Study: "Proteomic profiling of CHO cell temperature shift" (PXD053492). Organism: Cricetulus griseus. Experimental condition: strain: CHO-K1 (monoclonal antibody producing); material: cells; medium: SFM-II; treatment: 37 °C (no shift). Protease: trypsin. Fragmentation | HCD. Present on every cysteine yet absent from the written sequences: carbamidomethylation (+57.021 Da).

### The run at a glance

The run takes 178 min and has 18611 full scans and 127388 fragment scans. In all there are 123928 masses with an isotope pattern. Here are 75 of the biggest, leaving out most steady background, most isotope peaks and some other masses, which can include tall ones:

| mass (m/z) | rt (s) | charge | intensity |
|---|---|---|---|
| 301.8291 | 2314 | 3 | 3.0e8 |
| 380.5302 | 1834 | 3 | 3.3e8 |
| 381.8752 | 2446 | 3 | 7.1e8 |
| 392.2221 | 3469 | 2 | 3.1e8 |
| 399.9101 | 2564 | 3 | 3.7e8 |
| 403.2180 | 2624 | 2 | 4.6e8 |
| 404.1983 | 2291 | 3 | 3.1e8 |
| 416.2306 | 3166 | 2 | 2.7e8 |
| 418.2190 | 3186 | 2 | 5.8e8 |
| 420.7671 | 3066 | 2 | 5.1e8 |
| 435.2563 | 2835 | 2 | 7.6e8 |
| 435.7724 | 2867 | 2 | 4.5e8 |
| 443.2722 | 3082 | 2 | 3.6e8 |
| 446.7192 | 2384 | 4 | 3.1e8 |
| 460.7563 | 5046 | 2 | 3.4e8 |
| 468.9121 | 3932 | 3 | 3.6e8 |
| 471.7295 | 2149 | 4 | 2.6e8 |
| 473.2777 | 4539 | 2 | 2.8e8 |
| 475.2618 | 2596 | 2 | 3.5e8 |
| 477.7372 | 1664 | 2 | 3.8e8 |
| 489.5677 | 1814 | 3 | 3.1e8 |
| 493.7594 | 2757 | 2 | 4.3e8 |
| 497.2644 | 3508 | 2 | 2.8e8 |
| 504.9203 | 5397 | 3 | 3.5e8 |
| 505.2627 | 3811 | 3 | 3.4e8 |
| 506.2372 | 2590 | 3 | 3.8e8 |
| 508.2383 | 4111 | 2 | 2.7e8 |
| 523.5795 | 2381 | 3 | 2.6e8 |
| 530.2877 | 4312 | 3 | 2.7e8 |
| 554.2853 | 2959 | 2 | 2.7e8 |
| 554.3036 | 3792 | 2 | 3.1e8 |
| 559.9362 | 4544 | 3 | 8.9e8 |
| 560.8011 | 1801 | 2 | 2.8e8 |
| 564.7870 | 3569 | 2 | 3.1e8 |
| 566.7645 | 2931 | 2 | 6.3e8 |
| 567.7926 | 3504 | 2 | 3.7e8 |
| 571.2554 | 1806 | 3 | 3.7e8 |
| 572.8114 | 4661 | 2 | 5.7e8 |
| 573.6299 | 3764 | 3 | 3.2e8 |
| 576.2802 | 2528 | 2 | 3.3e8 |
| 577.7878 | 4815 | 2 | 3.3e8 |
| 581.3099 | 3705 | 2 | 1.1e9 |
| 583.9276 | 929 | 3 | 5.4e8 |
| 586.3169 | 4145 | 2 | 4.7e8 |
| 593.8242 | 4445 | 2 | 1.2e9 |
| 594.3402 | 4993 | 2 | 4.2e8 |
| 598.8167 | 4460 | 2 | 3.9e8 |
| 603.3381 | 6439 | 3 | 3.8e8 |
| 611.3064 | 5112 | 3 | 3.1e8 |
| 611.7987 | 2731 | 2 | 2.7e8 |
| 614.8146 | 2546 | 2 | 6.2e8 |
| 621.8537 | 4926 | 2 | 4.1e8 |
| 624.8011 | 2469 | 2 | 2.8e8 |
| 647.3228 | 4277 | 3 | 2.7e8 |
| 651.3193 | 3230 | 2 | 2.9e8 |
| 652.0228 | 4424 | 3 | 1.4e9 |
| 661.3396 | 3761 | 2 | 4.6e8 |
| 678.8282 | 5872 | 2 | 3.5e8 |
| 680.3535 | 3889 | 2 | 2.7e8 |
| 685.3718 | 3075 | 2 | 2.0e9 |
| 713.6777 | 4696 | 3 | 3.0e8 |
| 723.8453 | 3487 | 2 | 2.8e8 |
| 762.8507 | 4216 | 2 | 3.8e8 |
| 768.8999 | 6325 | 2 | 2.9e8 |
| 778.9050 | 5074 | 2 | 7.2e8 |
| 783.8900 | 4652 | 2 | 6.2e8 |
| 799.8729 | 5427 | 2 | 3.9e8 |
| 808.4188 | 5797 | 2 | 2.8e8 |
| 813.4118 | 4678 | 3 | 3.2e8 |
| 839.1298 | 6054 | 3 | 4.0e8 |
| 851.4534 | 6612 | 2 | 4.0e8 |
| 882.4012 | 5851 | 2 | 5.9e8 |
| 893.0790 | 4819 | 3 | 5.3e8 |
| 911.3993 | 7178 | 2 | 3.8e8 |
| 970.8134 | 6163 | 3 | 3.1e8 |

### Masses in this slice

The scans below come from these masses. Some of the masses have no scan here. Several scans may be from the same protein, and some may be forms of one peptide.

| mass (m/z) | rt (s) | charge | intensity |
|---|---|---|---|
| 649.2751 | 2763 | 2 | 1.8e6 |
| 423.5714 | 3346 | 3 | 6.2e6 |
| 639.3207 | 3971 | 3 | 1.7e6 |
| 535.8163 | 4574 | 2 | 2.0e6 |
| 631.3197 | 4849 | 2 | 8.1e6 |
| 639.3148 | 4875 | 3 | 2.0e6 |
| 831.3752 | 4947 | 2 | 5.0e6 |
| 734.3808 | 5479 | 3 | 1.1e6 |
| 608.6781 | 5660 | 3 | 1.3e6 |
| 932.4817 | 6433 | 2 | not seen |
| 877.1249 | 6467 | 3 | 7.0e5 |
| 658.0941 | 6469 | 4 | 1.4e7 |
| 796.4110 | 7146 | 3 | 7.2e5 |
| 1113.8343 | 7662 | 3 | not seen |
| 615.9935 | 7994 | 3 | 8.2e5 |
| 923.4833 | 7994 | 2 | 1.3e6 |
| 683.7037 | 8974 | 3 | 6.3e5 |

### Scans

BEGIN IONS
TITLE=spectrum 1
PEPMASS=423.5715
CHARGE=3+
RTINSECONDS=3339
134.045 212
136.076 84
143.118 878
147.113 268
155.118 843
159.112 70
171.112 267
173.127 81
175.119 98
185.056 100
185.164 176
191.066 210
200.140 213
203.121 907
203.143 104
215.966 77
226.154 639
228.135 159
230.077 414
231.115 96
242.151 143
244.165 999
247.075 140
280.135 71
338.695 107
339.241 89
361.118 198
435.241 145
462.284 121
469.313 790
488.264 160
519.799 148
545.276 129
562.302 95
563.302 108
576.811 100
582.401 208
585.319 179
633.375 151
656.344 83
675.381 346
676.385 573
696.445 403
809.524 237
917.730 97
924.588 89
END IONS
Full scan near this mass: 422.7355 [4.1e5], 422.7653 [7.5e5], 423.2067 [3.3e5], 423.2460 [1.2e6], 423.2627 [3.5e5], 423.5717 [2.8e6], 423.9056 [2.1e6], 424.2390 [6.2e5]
Peptide matches:
- VMDNLNLPKPK [firm]
Source protein: Persulfide dioxygenase ETHE1, mitochondrial (Ethe1, A0A8C2LC08)
Fragment ions: 147.11: y1 | 203.12: a2 | 226.15: y2-H2O | 231.12: b2 | 244.17: y2 | 339.24: internal-LPK | 361.12: internal-MDN | 462.28: y8++ | 469.31: y4 | 519.80: y9++ | 576.81: y10-NH3++ | 582.40: y5 | 585.32: y10++ | 696.45: y6 | 809.52: y7

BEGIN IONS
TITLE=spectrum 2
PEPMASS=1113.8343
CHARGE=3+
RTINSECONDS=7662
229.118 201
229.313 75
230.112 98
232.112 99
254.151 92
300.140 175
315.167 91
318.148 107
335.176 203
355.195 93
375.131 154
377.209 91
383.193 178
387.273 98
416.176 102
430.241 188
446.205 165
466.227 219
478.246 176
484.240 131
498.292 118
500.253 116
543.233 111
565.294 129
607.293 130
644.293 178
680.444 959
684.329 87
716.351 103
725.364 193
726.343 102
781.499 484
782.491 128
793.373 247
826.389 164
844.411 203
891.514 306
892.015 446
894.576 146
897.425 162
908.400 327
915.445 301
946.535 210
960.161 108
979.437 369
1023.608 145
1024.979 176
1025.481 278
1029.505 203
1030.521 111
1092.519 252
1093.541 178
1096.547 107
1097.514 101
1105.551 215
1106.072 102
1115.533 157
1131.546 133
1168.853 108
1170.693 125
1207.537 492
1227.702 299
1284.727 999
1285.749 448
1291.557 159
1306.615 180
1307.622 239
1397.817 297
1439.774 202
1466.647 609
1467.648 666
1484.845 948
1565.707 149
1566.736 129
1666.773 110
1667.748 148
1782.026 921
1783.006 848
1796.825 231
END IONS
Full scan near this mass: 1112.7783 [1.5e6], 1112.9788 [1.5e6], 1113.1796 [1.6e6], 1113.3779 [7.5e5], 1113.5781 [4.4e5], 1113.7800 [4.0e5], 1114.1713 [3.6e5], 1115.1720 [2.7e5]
Peptide matches:
- TQADLDSLASECPGVETVCVDLADWETTEK [firm]
Source protein: L-xylulose reductase (Dcxr, G3GXD0)
Fragment ions: 230.11: b2 | 254.15: internal-PGV | 375.13: internal-CVD | 377.21: y3 | 383.19: internal-PGVE | 416.18: b4 | 478.25: y4 | 484.24: internal-PGVET | 607.29: y5 | 644.29: b6 | 793.37: y6 | 826.39: b8-H2O | 844.41: b8 | 897.43: b9-H2O | 908.40: y7 | 915.45: b9 | 979.44: y8 | 1024.98: y18++ | 1025.48: y18++ 13C | 1092.52: y9 | 1207.54: y10 | 1291.56: b12 | 1306.62: y11 | 1307.62: y11 13C | 1466.65: y12 | 1467.65: y12 13C | 1565.71: y13 | 1666.77: y14
Apparently also in the isolation window: MSVQPTVSLGGFEITPPVVLR (2+, m/z 1114.11): 318.15: b3 | 387.27: y3 | 446.21: b4 | 680.44: y6 | 894.58: y8 | 1170.69: y10 | 1227.70: y11 | 1284.73: y12 | 1397.82: y13 | 1484.85: y14 | 1782.03: y17

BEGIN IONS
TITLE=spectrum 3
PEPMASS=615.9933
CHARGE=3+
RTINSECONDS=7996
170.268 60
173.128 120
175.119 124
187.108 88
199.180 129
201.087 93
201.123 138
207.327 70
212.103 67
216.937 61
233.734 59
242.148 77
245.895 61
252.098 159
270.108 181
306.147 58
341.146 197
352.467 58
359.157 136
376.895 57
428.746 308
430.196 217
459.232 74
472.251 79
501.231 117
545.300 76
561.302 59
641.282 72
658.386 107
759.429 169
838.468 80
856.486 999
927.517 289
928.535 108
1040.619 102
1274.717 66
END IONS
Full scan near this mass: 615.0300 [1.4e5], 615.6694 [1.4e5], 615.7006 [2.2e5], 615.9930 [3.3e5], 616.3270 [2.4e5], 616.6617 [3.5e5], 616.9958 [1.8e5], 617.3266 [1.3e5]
Peptide matches:
- [Acetyl]-ASSAAAASFLAPTLEQLR [firm]
Source protein: Cyclin-D1-binding protein 1 (Ccndbp1, G3H0W0)
Fragment ions: 175.12: y1 | 201.09: b2 | 242.15: internal-QL | 270.11: b3-H2O | 306.15: internal-ASF | 341.15: b4-H2O | 359.16: b4 | 428.75: y7++ | 430.20: b5 | 501.23: b6 | 545.30: y4 | 641.28: b8-H2O | 658.39: y5 | 759.43: y6 | 838.47: y7-H2O | 856.49: y7 | 927.52: y8 | 1040.62: y9 | 1274.72: y11

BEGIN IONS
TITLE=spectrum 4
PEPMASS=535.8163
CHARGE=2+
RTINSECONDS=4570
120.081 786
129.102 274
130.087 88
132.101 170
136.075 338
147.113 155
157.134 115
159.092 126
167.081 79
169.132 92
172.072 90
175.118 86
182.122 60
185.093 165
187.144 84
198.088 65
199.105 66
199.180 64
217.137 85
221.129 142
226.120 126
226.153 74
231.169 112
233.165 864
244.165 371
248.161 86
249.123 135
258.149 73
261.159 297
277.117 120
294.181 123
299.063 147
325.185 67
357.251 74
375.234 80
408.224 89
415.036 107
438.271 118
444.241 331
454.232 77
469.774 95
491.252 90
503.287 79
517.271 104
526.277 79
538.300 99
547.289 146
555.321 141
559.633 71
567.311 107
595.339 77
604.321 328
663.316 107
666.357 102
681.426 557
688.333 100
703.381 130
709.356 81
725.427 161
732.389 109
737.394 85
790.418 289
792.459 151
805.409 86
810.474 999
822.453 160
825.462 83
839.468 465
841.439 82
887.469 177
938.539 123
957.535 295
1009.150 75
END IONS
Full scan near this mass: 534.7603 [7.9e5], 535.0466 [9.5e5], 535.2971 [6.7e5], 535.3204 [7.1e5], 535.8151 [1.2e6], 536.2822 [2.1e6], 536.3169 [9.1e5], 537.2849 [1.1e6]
Peptide matches:
- IFEGGPILPK [firm]
Source protein: Targeting protein for Xklp2 isoform X1 (Tpx2, A0A9J7G6C5)
Fragment ions: 120.08: Imm-F | 129.10: y1-H2O | 130.09: y1-NH3 | 147.11: y1 | 226.15: y2-H2O | 233.17: a2 | 244.17: y2 | 261.16: b2 | 325.19: internal-GGPI | 357.25: y3 | 681.43: y7 | 792.46: y8-H2O | 810.47: y8 | 957.54: y9

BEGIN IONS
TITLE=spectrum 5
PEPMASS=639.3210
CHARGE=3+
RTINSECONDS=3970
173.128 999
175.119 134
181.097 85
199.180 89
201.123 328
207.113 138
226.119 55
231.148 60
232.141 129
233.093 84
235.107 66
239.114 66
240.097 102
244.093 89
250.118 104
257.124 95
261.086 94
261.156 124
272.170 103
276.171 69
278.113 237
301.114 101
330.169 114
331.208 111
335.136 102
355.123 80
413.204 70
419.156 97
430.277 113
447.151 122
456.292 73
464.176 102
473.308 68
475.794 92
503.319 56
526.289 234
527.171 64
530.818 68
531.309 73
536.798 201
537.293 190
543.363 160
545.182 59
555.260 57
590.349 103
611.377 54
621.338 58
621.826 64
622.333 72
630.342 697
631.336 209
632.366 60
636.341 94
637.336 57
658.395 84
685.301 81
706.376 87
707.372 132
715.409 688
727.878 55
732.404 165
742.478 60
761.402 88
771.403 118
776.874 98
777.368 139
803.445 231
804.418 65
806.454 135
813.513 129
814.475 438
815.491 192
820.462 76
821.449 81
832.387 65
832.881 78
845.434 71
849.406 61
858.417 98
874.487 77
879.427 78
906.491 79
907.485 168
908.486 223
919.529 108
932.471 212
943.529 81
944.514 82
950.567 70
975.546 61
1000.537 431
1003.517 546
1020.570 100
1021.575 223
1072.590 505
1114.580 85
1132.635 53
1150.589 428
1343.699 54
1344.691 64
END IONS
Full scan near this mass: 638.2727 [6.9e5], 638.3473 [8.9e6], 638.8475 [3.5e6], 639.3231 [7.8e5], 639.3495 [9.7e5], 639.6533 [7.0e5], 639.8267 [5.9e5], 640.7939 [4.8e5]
Peptide matches:
- TVEDQGDVPTLEEDLKK [firm]
Source protein: Phospholipase DDHD2 isoform X4 (Ddhd2, A0A9J7JBA5)
Fragment ions: 173.13: a2 | 201.12: b2 | 330.17: b3 | 503.32: y4 | 536.80: y9++ | 632.37: y5 | 727.88: y13-NH3++ | 761.40: y6 | 849.41: y15-H2O++ | 858.42: y15++ | 874.49: y7 | 975.55: y8 | 1072.59: y9 | 1343.70: y12 | 1344.69: y12 13C
Apparently also in the isolation window: KFAEAFEAIPR (2+, m/z 639.84): 175.12: y1 | 272.17: y2 | 276.17: b2 | 456.29: y4 | 732.40: y6 | 803.45: y7 | 1003.52: y9 | 1150.59: y10

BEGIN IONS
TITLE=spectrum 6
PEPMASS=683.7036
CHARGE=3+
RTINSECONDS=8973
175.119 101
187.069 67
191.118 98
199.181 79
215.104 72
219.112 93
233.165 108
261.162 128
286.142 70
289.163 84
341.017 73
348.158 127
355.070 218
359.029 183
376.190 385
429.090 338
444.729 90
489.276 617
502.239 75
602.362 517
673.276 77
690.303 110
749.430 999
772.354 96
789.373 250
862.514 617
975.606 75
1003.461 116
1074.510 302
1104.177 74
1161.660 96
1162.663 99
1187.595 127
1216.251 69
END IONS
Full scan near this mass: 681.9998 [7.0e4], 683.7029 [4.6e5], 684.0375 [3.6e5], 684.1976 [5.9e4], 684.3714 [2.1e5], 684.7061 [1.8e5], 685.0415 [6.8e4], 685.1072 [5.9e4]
Peptide matches:
- FAEVENVVDAILFLLSNR [firm]
Source protein: L-xylulose reductase (Dcxr, G3GXD0)
Fragment ions: 175.12: y1 | 191.12: a2 | 215.10: internal-VD | 219.11: b2 | 233.17: internal-LF-CO | 261.16: internal-LF | 289.16: y2 | 348.16: b3 | 376.19: y3 | 489.28: y4 | 602.36: y5 | 673.28: b6-NH3 | 690.30: b6 | 749.43: y6 | 772.35: b7-NH3 | 789.37: b7 | 862.51: y7 | 975.61: y8 | 1003.46: b9 | 1074.51: b10 | 1161.66: y10 | 1162.66: y10 13C | 1187.60: b11

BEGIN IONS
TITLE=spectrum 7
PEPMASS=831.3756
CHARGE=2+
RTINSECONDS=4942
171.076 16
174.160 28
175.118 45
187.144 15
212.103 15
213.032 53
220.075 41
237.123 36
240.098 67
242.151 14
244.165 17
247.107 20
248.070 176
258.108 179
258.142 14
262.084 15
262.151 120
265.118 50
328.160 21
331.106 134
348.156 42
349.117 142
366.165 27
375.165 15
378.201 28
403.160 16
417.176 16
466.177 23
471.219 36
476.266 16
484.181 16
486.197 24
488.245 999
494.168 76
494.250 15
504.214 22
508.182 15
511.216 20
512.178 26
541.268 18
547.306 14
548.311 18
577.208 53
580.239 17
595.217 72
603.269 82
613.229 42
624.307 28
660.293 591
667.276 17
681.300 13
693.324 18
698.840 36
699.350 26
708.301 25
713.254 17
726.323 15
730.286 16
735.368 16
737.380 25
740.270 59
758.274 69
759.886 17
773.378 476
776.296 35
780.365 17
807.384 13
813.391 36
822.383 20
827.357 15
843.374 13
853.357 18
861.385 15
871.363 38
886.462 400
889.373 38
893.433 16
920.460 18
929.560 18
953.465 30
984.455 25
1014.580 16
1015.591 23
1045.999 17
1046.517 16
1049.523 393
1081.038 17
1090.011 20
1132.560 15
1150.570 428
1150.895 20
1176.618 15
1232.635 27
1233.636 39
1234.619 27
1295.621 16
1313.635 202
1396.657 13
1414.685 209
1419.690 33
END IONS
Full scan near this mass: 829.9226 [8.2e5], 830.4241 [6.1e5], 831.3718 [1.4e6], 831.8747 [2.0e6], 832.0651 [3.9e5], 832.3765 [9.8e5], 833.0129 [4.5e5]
Peptide matches:
- SCTYTYLLGDPESR [firm]
Source protein: Persulfide dioxygenase ETHE1, mitochondrial (Ethe1, A0A8C2LC08)
Fragment ions: 175.12: y1 | 220.08: a2 | 237.12: internal-TY-CO | 247.11: internal-TY-H2O | 248.07: b2 | 262.08: internal-CT | 262.15: y2 | 265.12: internal-TY | 331.11: b3-H2O | 348.16: internal-TYT-H2O | 349.12: b3 | 366.17: internal-TYT | 378.20: internal-TYL | 471.22: y4-NH3 | 488.25: y4 | 494.17: b4-H2O | 512.18: b4 | 541.27: internal-YTYL | 595.22: b5-H2O | 603.27: y5 | 613.23: b5 | 660.29: y6 | 698.84: y12-H2O++ | 758.27: b6-H2O | 773.38: y7 | 776.30: b6 | 861.39: a7 | 871.36: b7-H2O | 886.46: y8 | 889.37: b7 | 984.46: b8-H2O | 1049.52: y9 | 1132.56: y10-H2O | 1150.57: y10 | 1295.62: y11-H2O | 1313.64: y11 | 1396.66: y12-H2O | 1414.69: y12

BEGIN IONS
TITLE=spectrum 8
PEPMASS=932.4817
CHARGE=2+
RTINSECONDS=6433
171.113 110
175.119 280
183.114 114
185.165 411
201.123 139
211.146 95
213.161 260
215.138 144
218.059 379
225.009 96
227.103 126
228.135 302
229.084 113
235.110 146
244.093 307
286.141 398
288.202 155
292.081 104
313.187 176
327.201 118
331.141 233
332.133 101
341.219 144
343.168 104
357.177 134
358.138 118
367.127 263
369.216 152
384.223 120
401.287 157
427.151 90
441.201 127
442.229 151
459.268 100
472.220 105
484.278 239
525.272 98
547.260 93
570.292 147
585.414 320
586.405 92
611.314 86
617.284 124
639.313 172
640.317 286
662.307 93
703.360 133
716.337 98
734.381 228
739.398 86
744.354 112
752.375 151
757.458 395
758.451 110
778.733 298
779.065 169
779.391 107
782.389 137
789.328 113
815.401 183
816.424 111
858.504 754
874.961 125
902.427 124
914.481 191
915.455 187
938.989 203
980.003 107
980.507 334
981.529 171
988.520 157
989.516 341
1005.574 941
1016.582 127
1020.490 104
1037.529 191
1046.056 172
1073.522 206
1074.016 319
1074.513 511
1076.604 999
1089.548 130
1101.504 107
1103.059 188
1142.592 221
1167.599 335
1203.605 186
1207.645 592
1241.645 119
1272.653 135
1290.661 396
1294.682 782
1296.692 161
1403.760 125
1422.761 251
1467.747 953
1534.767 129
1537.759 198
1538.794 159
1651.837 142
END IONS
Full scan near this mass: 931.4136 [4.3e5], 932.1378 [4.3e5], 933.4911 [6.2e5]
Peptide matches:
- VLNDQSMAFTGDALLIR [firm]
Source protein: Persulfide dioxygenase ETHE1, mitochondrial (Ethe1, A0A8C2LC08)
Fragment ions: 175.12: y1 | 185.17: a2 | 213.16: b2 | 244.09: internal-GDA | 288.20: y2 | 327.20: b3 | 357.18: internal-GDAL | 358.14: internal-NDQ | 401.29: y3 | 442.23: b4 | 570.29: b5 | 585.41: y5 | 639.31: b6-H2O | 703.36: y13-NH3++ | 757.46: y7 | 858.50: y8 | 1005.57: y9 | 1076.60: y10 | 1207.65: y11 | 1294.68: y12 | 1422.76: y13 | 1537.76: y14 | 1651.84: y15

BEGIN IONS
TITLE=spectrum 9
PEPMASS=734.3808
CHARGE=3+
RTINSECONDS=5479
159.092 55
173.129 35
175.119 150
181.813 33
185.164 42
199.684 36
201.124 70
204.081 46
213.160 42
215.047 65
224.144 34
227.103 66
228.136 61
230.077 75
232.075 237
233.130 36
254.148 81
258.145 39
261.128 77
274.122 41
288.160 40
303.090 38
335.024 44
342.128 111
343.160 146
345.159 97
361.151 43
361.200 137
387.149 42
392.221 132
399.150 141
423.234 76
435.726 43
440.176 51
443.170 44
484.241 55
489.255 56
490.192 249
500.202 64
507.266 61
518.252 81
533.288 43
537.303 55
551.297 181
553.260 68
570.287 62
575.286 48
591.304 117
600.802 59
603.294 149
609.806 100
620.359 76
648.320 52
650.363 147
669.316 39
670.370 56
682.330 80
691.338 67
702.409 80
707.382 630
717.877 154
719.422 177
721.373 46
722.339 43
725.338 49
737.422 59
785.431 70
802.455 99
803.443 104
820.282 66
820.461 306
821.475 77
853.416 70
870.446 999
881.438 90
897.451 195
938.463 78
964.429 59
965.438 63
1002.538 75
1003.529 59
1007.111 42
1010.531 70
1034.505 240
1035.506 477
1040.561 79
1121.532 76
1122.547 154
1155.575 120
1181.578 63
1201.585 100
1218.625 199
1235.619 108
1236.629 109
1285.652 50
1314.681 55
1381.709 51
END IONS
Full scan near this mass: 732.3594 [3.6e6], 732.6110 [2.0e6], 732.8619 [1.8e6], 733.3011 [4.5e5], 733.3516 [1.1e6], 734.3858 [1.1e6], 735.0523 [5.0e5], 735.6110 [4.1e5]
Peptide matches:
- QGAHIIVTPEDGIYGVQFTR [firm]
Source protein: Pantetheinase (Vnn1, G3I740)
Fragment ions: 173.13: internal-VT-CO | 175.12: y1 | 185.16: internal-IV-CO | 201.12: internal-VT | 213.16: internal-IV | 227.10: internal-PE | 228.14: internal-VQ | 342.13: internal-PED | 399.15: internal-PEDG | 423.23: y3 | 435.73: y7++ | 489.26: b5-H2O | 507.27: b5 | 533.29: y4-H2O | 551.30: y4 | 600.80: b12-H2O++ | 609.81: b12++ | 620.36: b6 | 650.36: y5 | 682.33: y12-H2O++ | 691.34: y12++ | 707.38: y6 | 719.42: b7 | 802.46: b8-H2O | 803.44: b8-NH3 | 820.46: b8 | 853.42: y7-NH3 | 870.45: y7 | 881.44: b17-NH3++ | 1040.56: y9 | 1155.58: y10 | 1201.59: b12-NH3 | 1218.63: b12 | 1314.68: b13-NH3

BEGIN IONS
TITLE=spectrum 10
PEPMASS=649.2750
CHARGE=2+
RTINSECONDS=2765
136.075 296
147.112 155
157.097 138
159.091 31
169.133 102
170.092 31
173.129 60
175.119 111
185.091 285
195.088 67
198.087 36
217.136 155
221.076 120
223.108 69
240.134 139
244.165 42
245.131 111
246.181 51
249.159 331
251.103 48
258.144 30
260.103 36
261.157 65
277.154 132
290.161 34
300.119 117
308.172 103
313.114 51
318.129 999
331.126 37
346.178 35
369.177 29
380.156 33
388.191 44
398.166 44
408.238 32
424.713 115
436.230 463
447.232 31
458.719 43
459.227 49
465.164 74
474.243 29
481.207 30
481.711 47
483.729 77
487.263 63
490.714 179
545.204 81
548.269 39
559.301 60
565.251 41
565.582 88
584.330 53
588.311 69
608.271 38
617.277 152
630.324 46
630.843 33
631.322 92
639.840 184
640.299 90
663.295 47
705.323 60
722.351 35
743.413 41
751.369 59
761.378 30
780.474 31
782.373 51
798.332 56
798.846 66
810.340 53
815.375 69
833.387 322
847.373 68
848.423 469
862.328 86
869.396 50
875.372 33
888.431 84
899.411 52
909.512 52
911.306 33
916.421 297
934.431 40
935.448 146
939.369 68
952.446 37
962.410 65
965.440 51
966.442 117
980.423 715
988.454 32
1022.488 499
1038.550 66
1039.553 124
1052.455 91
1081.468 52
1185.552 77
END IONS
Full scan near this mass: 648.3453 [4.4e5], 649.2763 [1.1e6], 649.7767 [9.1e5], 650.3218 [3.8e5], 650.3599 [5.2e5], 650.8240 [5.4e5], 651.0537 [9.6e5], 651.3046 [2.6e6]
Peptide matches: unknown
Seems to contain ions of: IYSSPYTSPQR (2+, m/z 649.82): 175.12: y1 | 277.15: b2 | 487.26: y4 | 548.27: b5 | 588.31: y5 | 751.37: y6 | 848.42: y7 | 899.41: b8 | 1022.49: y9 | 1185.55: y10

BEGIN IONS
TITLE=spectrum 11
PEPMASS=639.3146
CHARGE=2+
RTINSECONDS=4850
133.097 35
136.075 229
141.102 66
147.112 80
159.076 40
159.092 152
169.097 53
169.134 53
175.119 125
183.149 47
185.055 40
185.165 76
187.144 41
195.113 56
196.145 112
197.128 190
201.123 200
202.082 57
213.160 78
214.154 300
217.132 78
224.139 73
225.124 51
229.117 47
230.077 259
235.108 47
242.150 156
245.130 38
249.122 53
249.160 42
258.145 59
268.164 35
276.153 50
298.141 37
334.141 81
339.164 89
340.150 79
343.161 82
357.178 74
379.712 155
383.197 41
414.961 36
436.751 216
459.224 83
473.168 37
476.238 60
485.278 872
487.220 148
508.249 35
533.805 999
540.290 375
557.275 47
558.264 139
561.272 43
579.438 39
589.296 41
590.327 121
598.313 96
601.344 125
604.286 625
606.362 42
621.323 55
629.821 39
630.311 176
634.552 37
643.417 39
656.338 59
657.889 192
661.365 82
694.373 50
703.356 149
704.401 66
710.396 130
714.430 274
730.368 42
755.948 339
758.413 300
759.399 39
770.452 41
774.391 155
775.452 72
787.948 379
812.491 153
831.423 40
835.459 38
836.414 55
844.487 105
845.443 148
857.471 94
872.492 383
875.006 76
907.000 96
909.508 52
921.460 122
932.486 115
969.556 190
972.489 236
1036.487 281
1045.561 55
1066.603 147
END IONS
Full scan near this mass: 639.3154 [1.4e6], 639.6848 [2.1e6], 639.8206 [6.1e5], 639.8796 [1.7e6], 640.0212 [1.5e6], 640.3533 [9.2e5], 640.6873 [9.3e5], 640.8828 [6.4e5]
Peptide matches:
- QIDFAVPANM[Oxidation]R [firm]
Source protein: Persulfide dioxygenase ETHE1, mitochondrial (Ethe1, A0A8C2LC08)
Fragment ions: 175.12: y1 | 214.15: a2 | 224.14: b2-H2O | 225.12: b2-NH3 | 242.15: b2 | 268.16: internal-AVP | 334.14: internal-DFA | 339.16: b3-H2O | 340.15: b3-NH3 | 357.18: b3 | 487.22: b4-NH3 | 540.29: y5-CH4SO | 557.28: b5-H2O | 604.29: y5 | 630.31: parent-H2O++ | 656.34: b6-H2O | 703.36: y6 | 710.40: y7-CH4SO | 774.39: y7 | 921.46: y8 | 972.49: y9-CH4SO | 1036.49: y9

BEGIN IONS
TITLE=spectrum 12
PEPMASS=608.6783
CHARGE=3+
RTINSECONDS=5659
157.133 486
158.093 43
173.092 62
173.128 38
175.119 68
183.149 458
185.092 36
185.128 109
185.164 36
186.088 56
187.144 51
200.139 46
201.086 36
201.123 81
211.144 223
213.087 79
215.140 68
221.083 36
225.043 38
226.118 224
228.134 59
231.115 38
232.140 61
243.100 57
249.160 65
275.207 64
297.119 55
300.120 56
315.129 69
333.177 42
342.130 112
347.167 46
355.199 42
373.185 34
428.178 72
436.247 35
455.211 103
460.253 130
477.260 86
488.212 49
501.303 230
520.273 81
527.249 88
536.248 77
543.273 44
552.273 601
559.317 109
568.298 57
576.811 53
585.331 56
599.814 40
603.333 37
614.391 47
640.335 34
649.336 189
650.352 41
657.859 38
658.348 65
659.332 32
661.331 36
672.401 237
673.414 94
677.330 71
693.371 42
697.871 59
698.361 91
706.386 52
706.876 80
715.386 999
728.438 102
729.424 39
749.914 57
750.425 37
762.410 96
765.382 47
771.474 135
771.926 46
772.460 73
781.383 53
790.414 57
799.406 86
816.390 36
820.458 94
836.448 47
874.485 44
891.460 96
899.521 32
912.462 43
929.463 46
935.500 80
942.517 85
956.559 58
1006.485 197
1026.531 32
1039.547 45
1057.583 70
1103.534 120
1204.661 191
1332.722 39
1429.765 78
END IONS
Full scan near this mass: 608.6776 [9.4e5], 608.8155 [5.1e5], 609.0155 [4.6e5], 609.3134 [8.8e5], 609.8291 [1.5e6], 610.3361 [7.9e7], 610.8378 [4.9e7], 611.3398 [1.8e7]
Peptide matches:
- ALPLPQFDTINLPEKK [firm]
Source protein: Targeting protein for Xklp2 isoform X1 (Tpx2, A0A9J7G6C5)
Fragment ions: 157.13: a2 | 185.13: b2 | 275.21: y2 | 355.20: internal-PEK | 373.19: internal-PQF | 488.21: internal-PQFD | 501.30: y4 | 614.39: y5 | 657.86: y11-H2O++ | 658.35: y11-NH3++ | 706.39: y12-H2O++ | 706.88: y12-NH3++ | 715.39: y12++ | 728.44: y6 | 750.43: b7-NH3 | 771.93: y13++ | 820.46: y14++ | 1057.58: y9 | 1204.66: y10 | 1332.72: y11 | 1429.77: y12

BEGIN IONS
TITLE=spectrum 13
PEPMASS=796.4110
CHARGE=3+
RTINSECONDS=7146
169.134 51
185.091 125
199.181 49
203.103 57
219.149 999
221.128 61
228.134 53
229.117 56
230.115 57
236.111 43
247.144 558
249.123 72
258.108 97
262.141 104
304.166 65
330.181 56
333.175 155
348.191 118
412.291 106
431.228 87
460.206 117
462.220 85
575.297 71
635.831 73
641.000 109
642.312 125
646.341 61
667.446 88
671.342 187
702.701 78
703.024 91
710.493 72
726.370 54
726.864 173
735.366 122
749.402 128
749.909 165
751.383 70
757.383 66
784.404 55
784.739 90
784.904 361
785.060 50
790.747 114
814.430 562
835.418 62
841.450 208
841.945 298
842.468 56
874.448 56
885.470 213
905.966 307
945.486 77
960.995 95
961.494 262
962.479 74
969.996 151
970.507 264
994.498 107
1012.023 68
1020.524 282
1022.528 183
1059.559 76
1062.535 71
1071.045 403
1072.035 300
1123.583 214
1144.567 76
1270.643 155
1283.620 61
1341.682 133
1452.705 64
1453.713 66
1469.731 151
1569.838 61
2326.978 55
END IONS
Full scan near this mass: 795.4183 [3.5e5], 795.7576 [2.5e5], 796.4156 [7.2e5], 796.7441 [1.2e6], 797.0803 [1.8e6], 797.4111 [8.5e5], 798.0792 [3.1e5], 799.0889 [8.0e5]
Peptide matches:
- VFTTQELVQAFTHAPAALEADK [firm]
Source protein: Activator of 90 kDa heat shock protein ATPase homolog 1 (Ahsa1, G3H638)
Fragment ions: 185.09: internal-TT-H2O | 203.10: internal-TT | 219.15: a2 | 221.13: internal-FT-CO | 228.13: internal-VQ | 230.12: internal-TQ | 247.14: b2 | 249.12: internal-FT | 258.11: internal-QE | 262.14: y2 | 330.18: b3-H2O | 333.18: y3 | 348.19: b3 | 431.23: b4-H2O | 460.21: internal-TTQE | 462.22: y4 | 575.30: y5 | 635.83: y12++ | 646.34: y6 | 671.34: y13++ | 726.37: y14-H2O++ | 726.86: y14-NH3++ | 735.37: y14++ | 784.90: y15++ | 790.75: parent-NH3+++ | 814.43: y8 | 841.45: y16++ | 841.95: y16++ 13C | 885.47: y9 | 905.97: y17++ | 961.00: y18-H2O++ | 961.49: y18-NH3++ | 970.00: y18++ | 1012.02: y19-NH3++ | 1020.52: y19++ | 1022.53: y10 | 1062.54: y20-NH3++ | 1071.05: y20++ | 1123.58: y11 | 1144.57: y21++ | 1270.64: y12 | 1341.68: y13 | 1452.71: y14-NH3 | 1453.71: y14-NH3 13C | 1469.73: y14

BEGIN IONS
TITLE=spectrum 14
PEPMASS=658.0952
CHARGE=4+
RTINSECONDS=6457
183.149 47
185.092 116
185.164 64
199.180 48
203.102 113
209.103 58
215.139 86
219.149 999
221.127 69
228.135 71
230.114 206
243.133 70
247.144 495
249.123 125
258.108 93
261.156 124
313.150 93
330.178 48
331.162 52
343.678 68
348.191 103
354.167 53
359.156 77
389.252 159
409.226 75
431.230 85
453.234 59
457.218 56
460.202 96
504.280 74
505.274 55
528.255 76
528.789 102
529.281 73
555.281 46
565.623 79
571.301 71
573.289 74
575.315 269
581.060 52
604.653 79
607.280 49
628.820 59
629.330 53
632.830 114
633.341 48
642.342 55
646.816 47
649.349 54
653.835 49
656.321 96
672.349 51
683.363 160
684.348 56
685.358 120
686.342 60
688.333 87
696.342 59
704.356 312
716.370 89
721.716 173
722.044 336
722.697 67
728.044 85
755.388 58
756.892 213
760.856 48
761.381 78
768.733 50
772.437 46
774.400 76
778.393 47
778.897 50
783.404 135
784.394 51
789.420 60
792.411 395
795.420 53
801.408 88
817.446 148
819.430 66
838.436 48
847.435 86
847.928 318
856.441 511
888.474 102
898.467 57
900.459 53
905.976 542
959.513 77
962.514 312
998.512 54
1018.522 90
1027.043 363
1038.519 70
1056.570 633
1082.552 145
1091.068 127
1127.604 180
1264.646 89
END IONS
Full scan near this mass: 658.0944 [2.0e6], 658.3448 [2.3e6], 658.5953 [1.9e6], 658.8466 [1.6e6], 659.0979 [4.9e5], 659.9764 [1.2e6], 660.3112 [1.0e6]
Against scan 13, this peptide measures about 242.14 Da heavier. Recurring here: that scan's b2 and b3. Shifted by that mass: scan 13's y2 to 504.28 (y5 here), y3 to 575.32 (y6 here), y4 to 704.36 (y7 here), y5 to 817.45 (y8 here), y6 to 888.47 (y9 here).
Peptide matches:
- VFTTQELVQAFTHAPAALEADKGGK [firm]
Source protein: Activator of 90 kDa heat shock protein ATPase homolog 1 (Ahsa1, G3H638)
Fragment ions: 185.09: internal-TT-H2O | 203.10: internal-TT | 209.10: internal-HA | 215.14: internal-EL-CO | 219.15: a2 | 221.13: internal-FT-CO | 228.14: internal-VQ | 230.11: internal-TQ | 243.13: internal-EL | 247.14: b2 | 249.12: internal-FT | 258.11: internal-QE | 261.16: y3 | 313.15: internal-TTQ-H2O | 330.18: b3-H2O | 331.16: internal-TTQ | 343.68: y7-H2O++ | 348.19: b3 | 359.16: internal-TQE | 389.25: y4 | 409.23: y8++ | 431.23: b4-H2O | 457.22: internal-AFTH | 460.20: internal-TTQE | 504.28: y5 | 528.79: y11++ | 571.30: y17+++ | 575.32: y6 | 632.83: y13++ | 653.84: parent-NH3++++ | 683.36: y14++ | 686.34: y7-H2O | 688.33: b6-H2O | 704.36: y7 | 756.89: y15++ | 778.39: b14-H2O++ | 778.90: b14-NH3++ | 783.40: y16-H2O++ | 792.41: y16++ | 801.41: b7-H2O | 817.45: y8 | 819.43: b7 | 847.44: y17-H2O++ | 847.93: y17-NH3++ | 856.44: y17++ | 888.47: y9 | 898.47: b17-NH3++ | 905.98: y18++ | 959.51: y10 | 962.51: y19++ | 1018.52: y20-NH3++ | 1027.04: y20++ | 1056.57: y11 | 1082.55: y21-NH3++ | 1091.07: y21++ | 1127.60: y12 | 1264.65: b11

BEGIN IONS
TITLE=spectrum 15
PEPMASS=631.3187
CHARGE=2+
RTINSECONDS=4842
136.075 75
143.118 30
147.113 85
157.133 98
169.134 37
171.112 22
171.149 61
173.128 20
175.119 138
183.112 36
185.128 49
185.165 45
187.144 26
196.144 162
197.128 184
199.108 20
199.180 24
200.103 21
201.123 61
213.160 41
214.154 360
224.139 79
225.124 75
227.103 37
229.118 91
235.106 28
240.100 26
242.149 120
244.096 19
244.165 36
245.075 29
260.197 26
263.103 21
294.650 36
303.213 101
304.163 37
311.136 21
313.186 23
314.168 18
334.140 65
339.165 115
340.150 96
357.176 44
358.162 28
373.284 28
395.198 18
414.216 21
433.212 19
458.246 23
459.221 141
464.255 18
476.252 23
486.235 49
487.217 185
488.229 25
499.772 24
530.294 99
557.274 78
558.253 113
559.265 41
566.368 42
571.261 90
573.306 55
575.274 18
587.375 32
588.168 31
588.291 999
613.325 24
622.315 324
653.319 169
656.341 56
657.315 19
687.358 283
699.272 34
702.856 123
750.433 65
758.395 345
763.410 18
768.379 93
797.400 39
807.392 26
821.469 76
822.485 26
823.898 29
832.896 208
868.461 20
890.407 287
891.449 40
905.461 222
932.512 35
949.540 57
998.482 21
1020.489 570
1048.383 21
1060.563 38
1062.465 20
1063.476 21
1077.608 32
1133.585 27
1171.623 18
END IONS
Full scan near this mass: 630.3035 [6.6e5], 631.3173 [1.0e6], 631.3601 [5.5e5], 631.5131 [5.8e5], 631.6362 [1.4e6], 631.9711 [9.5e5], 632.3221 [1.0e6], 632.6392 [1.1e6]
Against scan 11, this peptide measures about 15.99 Da lighter. Shared peaks include that scan's b2, b3 and y1. Shifted by that mass: that scan's y5 to 588.29, y6 to 687.36, y7 to 758.40, y8 to 905.46, y9 to 1020.49.
Peptide matches:
- QIDFAVPANMR [firm]
Source protein: Persulfide dioxygenase ETHE1, mitochondrial (Ethe1, A0A8C2LC08)
Fragment ions: 143.12: internal-AV-CO | 169.13: internal-VP-CO | 171.11: internal-AV | 175.12: y1 | 197.13: internal-VP | 201.12: internal-ID-CO | 214.15: a2 | 224.14: b2-H2O | 225.12: b2-NH3 | 229.12: internal-ID | 235.11: internal-DF-CO | 242.15: b2 | 263.10: internal-DF | 294.65: y5++ | 334.14: internal-DFA | 339.17: b3-H2O | 340.15: b3-NH3 | 357.18: b3 | 486.24: b4-H2O | 487.22: b4-NH3 | 557.27: b5-H2O | 558.25: b5-NH3 | 571.26: y5-NH3 | 575.27: b5 | 588.29: y5 | 622.32: parent-H2O++ | 656.34: b6-H2O | 657.32: b6-NH3 | 687.36: y6 | 758.40: y7 | 905.46: y8 | 1020.49: y9 | 1133.59: y10
Apparently also in the isolation window: ALQQAYDVLIK (2+, m/z 631.36): 147.11: y1 | 185.13: b2 | 260.20: y2 | 313.19: b3 | 587.38: y5 | 750.43: y6 | 821.47: y7

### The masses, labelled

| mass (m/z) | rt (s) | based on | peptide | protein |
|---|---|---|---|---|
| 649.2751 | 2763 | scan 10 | unknown | - |
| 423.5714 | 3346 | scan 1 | VMDNLNLPKPK | Ethe1 |
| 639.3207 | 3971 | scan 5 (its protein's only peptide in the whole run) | TVEDQGDVPTLEEDLKK | Ddhd2 (rests on one peptide) |
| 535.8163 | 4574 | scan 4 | IFEGGPILPK | Tpx2 |
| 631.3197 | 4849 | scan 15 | QIDFAVPANMR | Ethe1 |
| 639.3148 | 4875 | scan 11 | QIDFAVPANM[Oxidation]R | Ethe1 |
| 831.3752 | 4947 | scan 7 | SCTYTYLLGDPESR | Ethe1 |
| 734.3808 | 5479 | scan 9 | QGAHIIVTPEDGIYGVQFTR | Vnn1 |
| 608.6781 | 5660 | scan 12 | ALPLPQFDTINLPEKK | Tpx2 |
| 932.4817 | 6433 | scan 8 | VLNDQSMAFTGDALLIR | Ethe1 |
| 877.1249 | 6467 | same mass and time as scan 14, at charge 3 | VFTTQELVQAFTHAPAALEADKGGK | Ahsa1 |
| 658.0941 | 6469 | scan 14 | VFTTQELVQAFTHAPAALEADKGGK | Ahsa1 |
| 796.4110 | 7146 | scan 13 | VFTTQELVQAFTHAPAALEADK | Ahsa1 |
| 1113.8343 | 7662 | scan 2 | TQADLDSLASECPGVETVCVDLADWETTEK | Dcxr |
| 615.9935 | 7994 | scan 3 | [Acetyl]-ASSAAAASFLAPTLEQLR | Ccndbp1 |
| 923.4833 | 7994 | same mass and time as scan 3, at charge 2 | [Acetyl]-ASSAAAASFLAPTLEQLR | Ccndbp1 |
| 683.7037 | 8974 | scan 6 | FAEVENVVDAILFLLSNR | Dcxr |

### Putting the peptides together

- Scans 1, 7, 8, 11 and 15: 4 peptides of Persulfide dioxygenase ETHE1, mitochondrial (Ethe1, A0A8C2LC08). These scans cover residues 33-46, 143-159 and 225-246 of its 254 residues.
- Scans 2 and 6: 2 peptides of L-xylulose reductase (Dcxr, G3GXD0). These scans cover residues 40-69 and 209-226 of its 244 residues.
- Scans 4 and 12: 2 peptides of Targeting protein for Xklp2 isoform X1 (Tpx2, A0A9J7G6C5). These scans cover residues 413-422 and 570-585 of its 748 residues.
- Scans 13 and 14: 2 peptides of Activator of 90 kDa heat shock protein ATPase homolog 1 (Ahsa1, G3H638). These scans cover residues 225-249 of its 338 residues.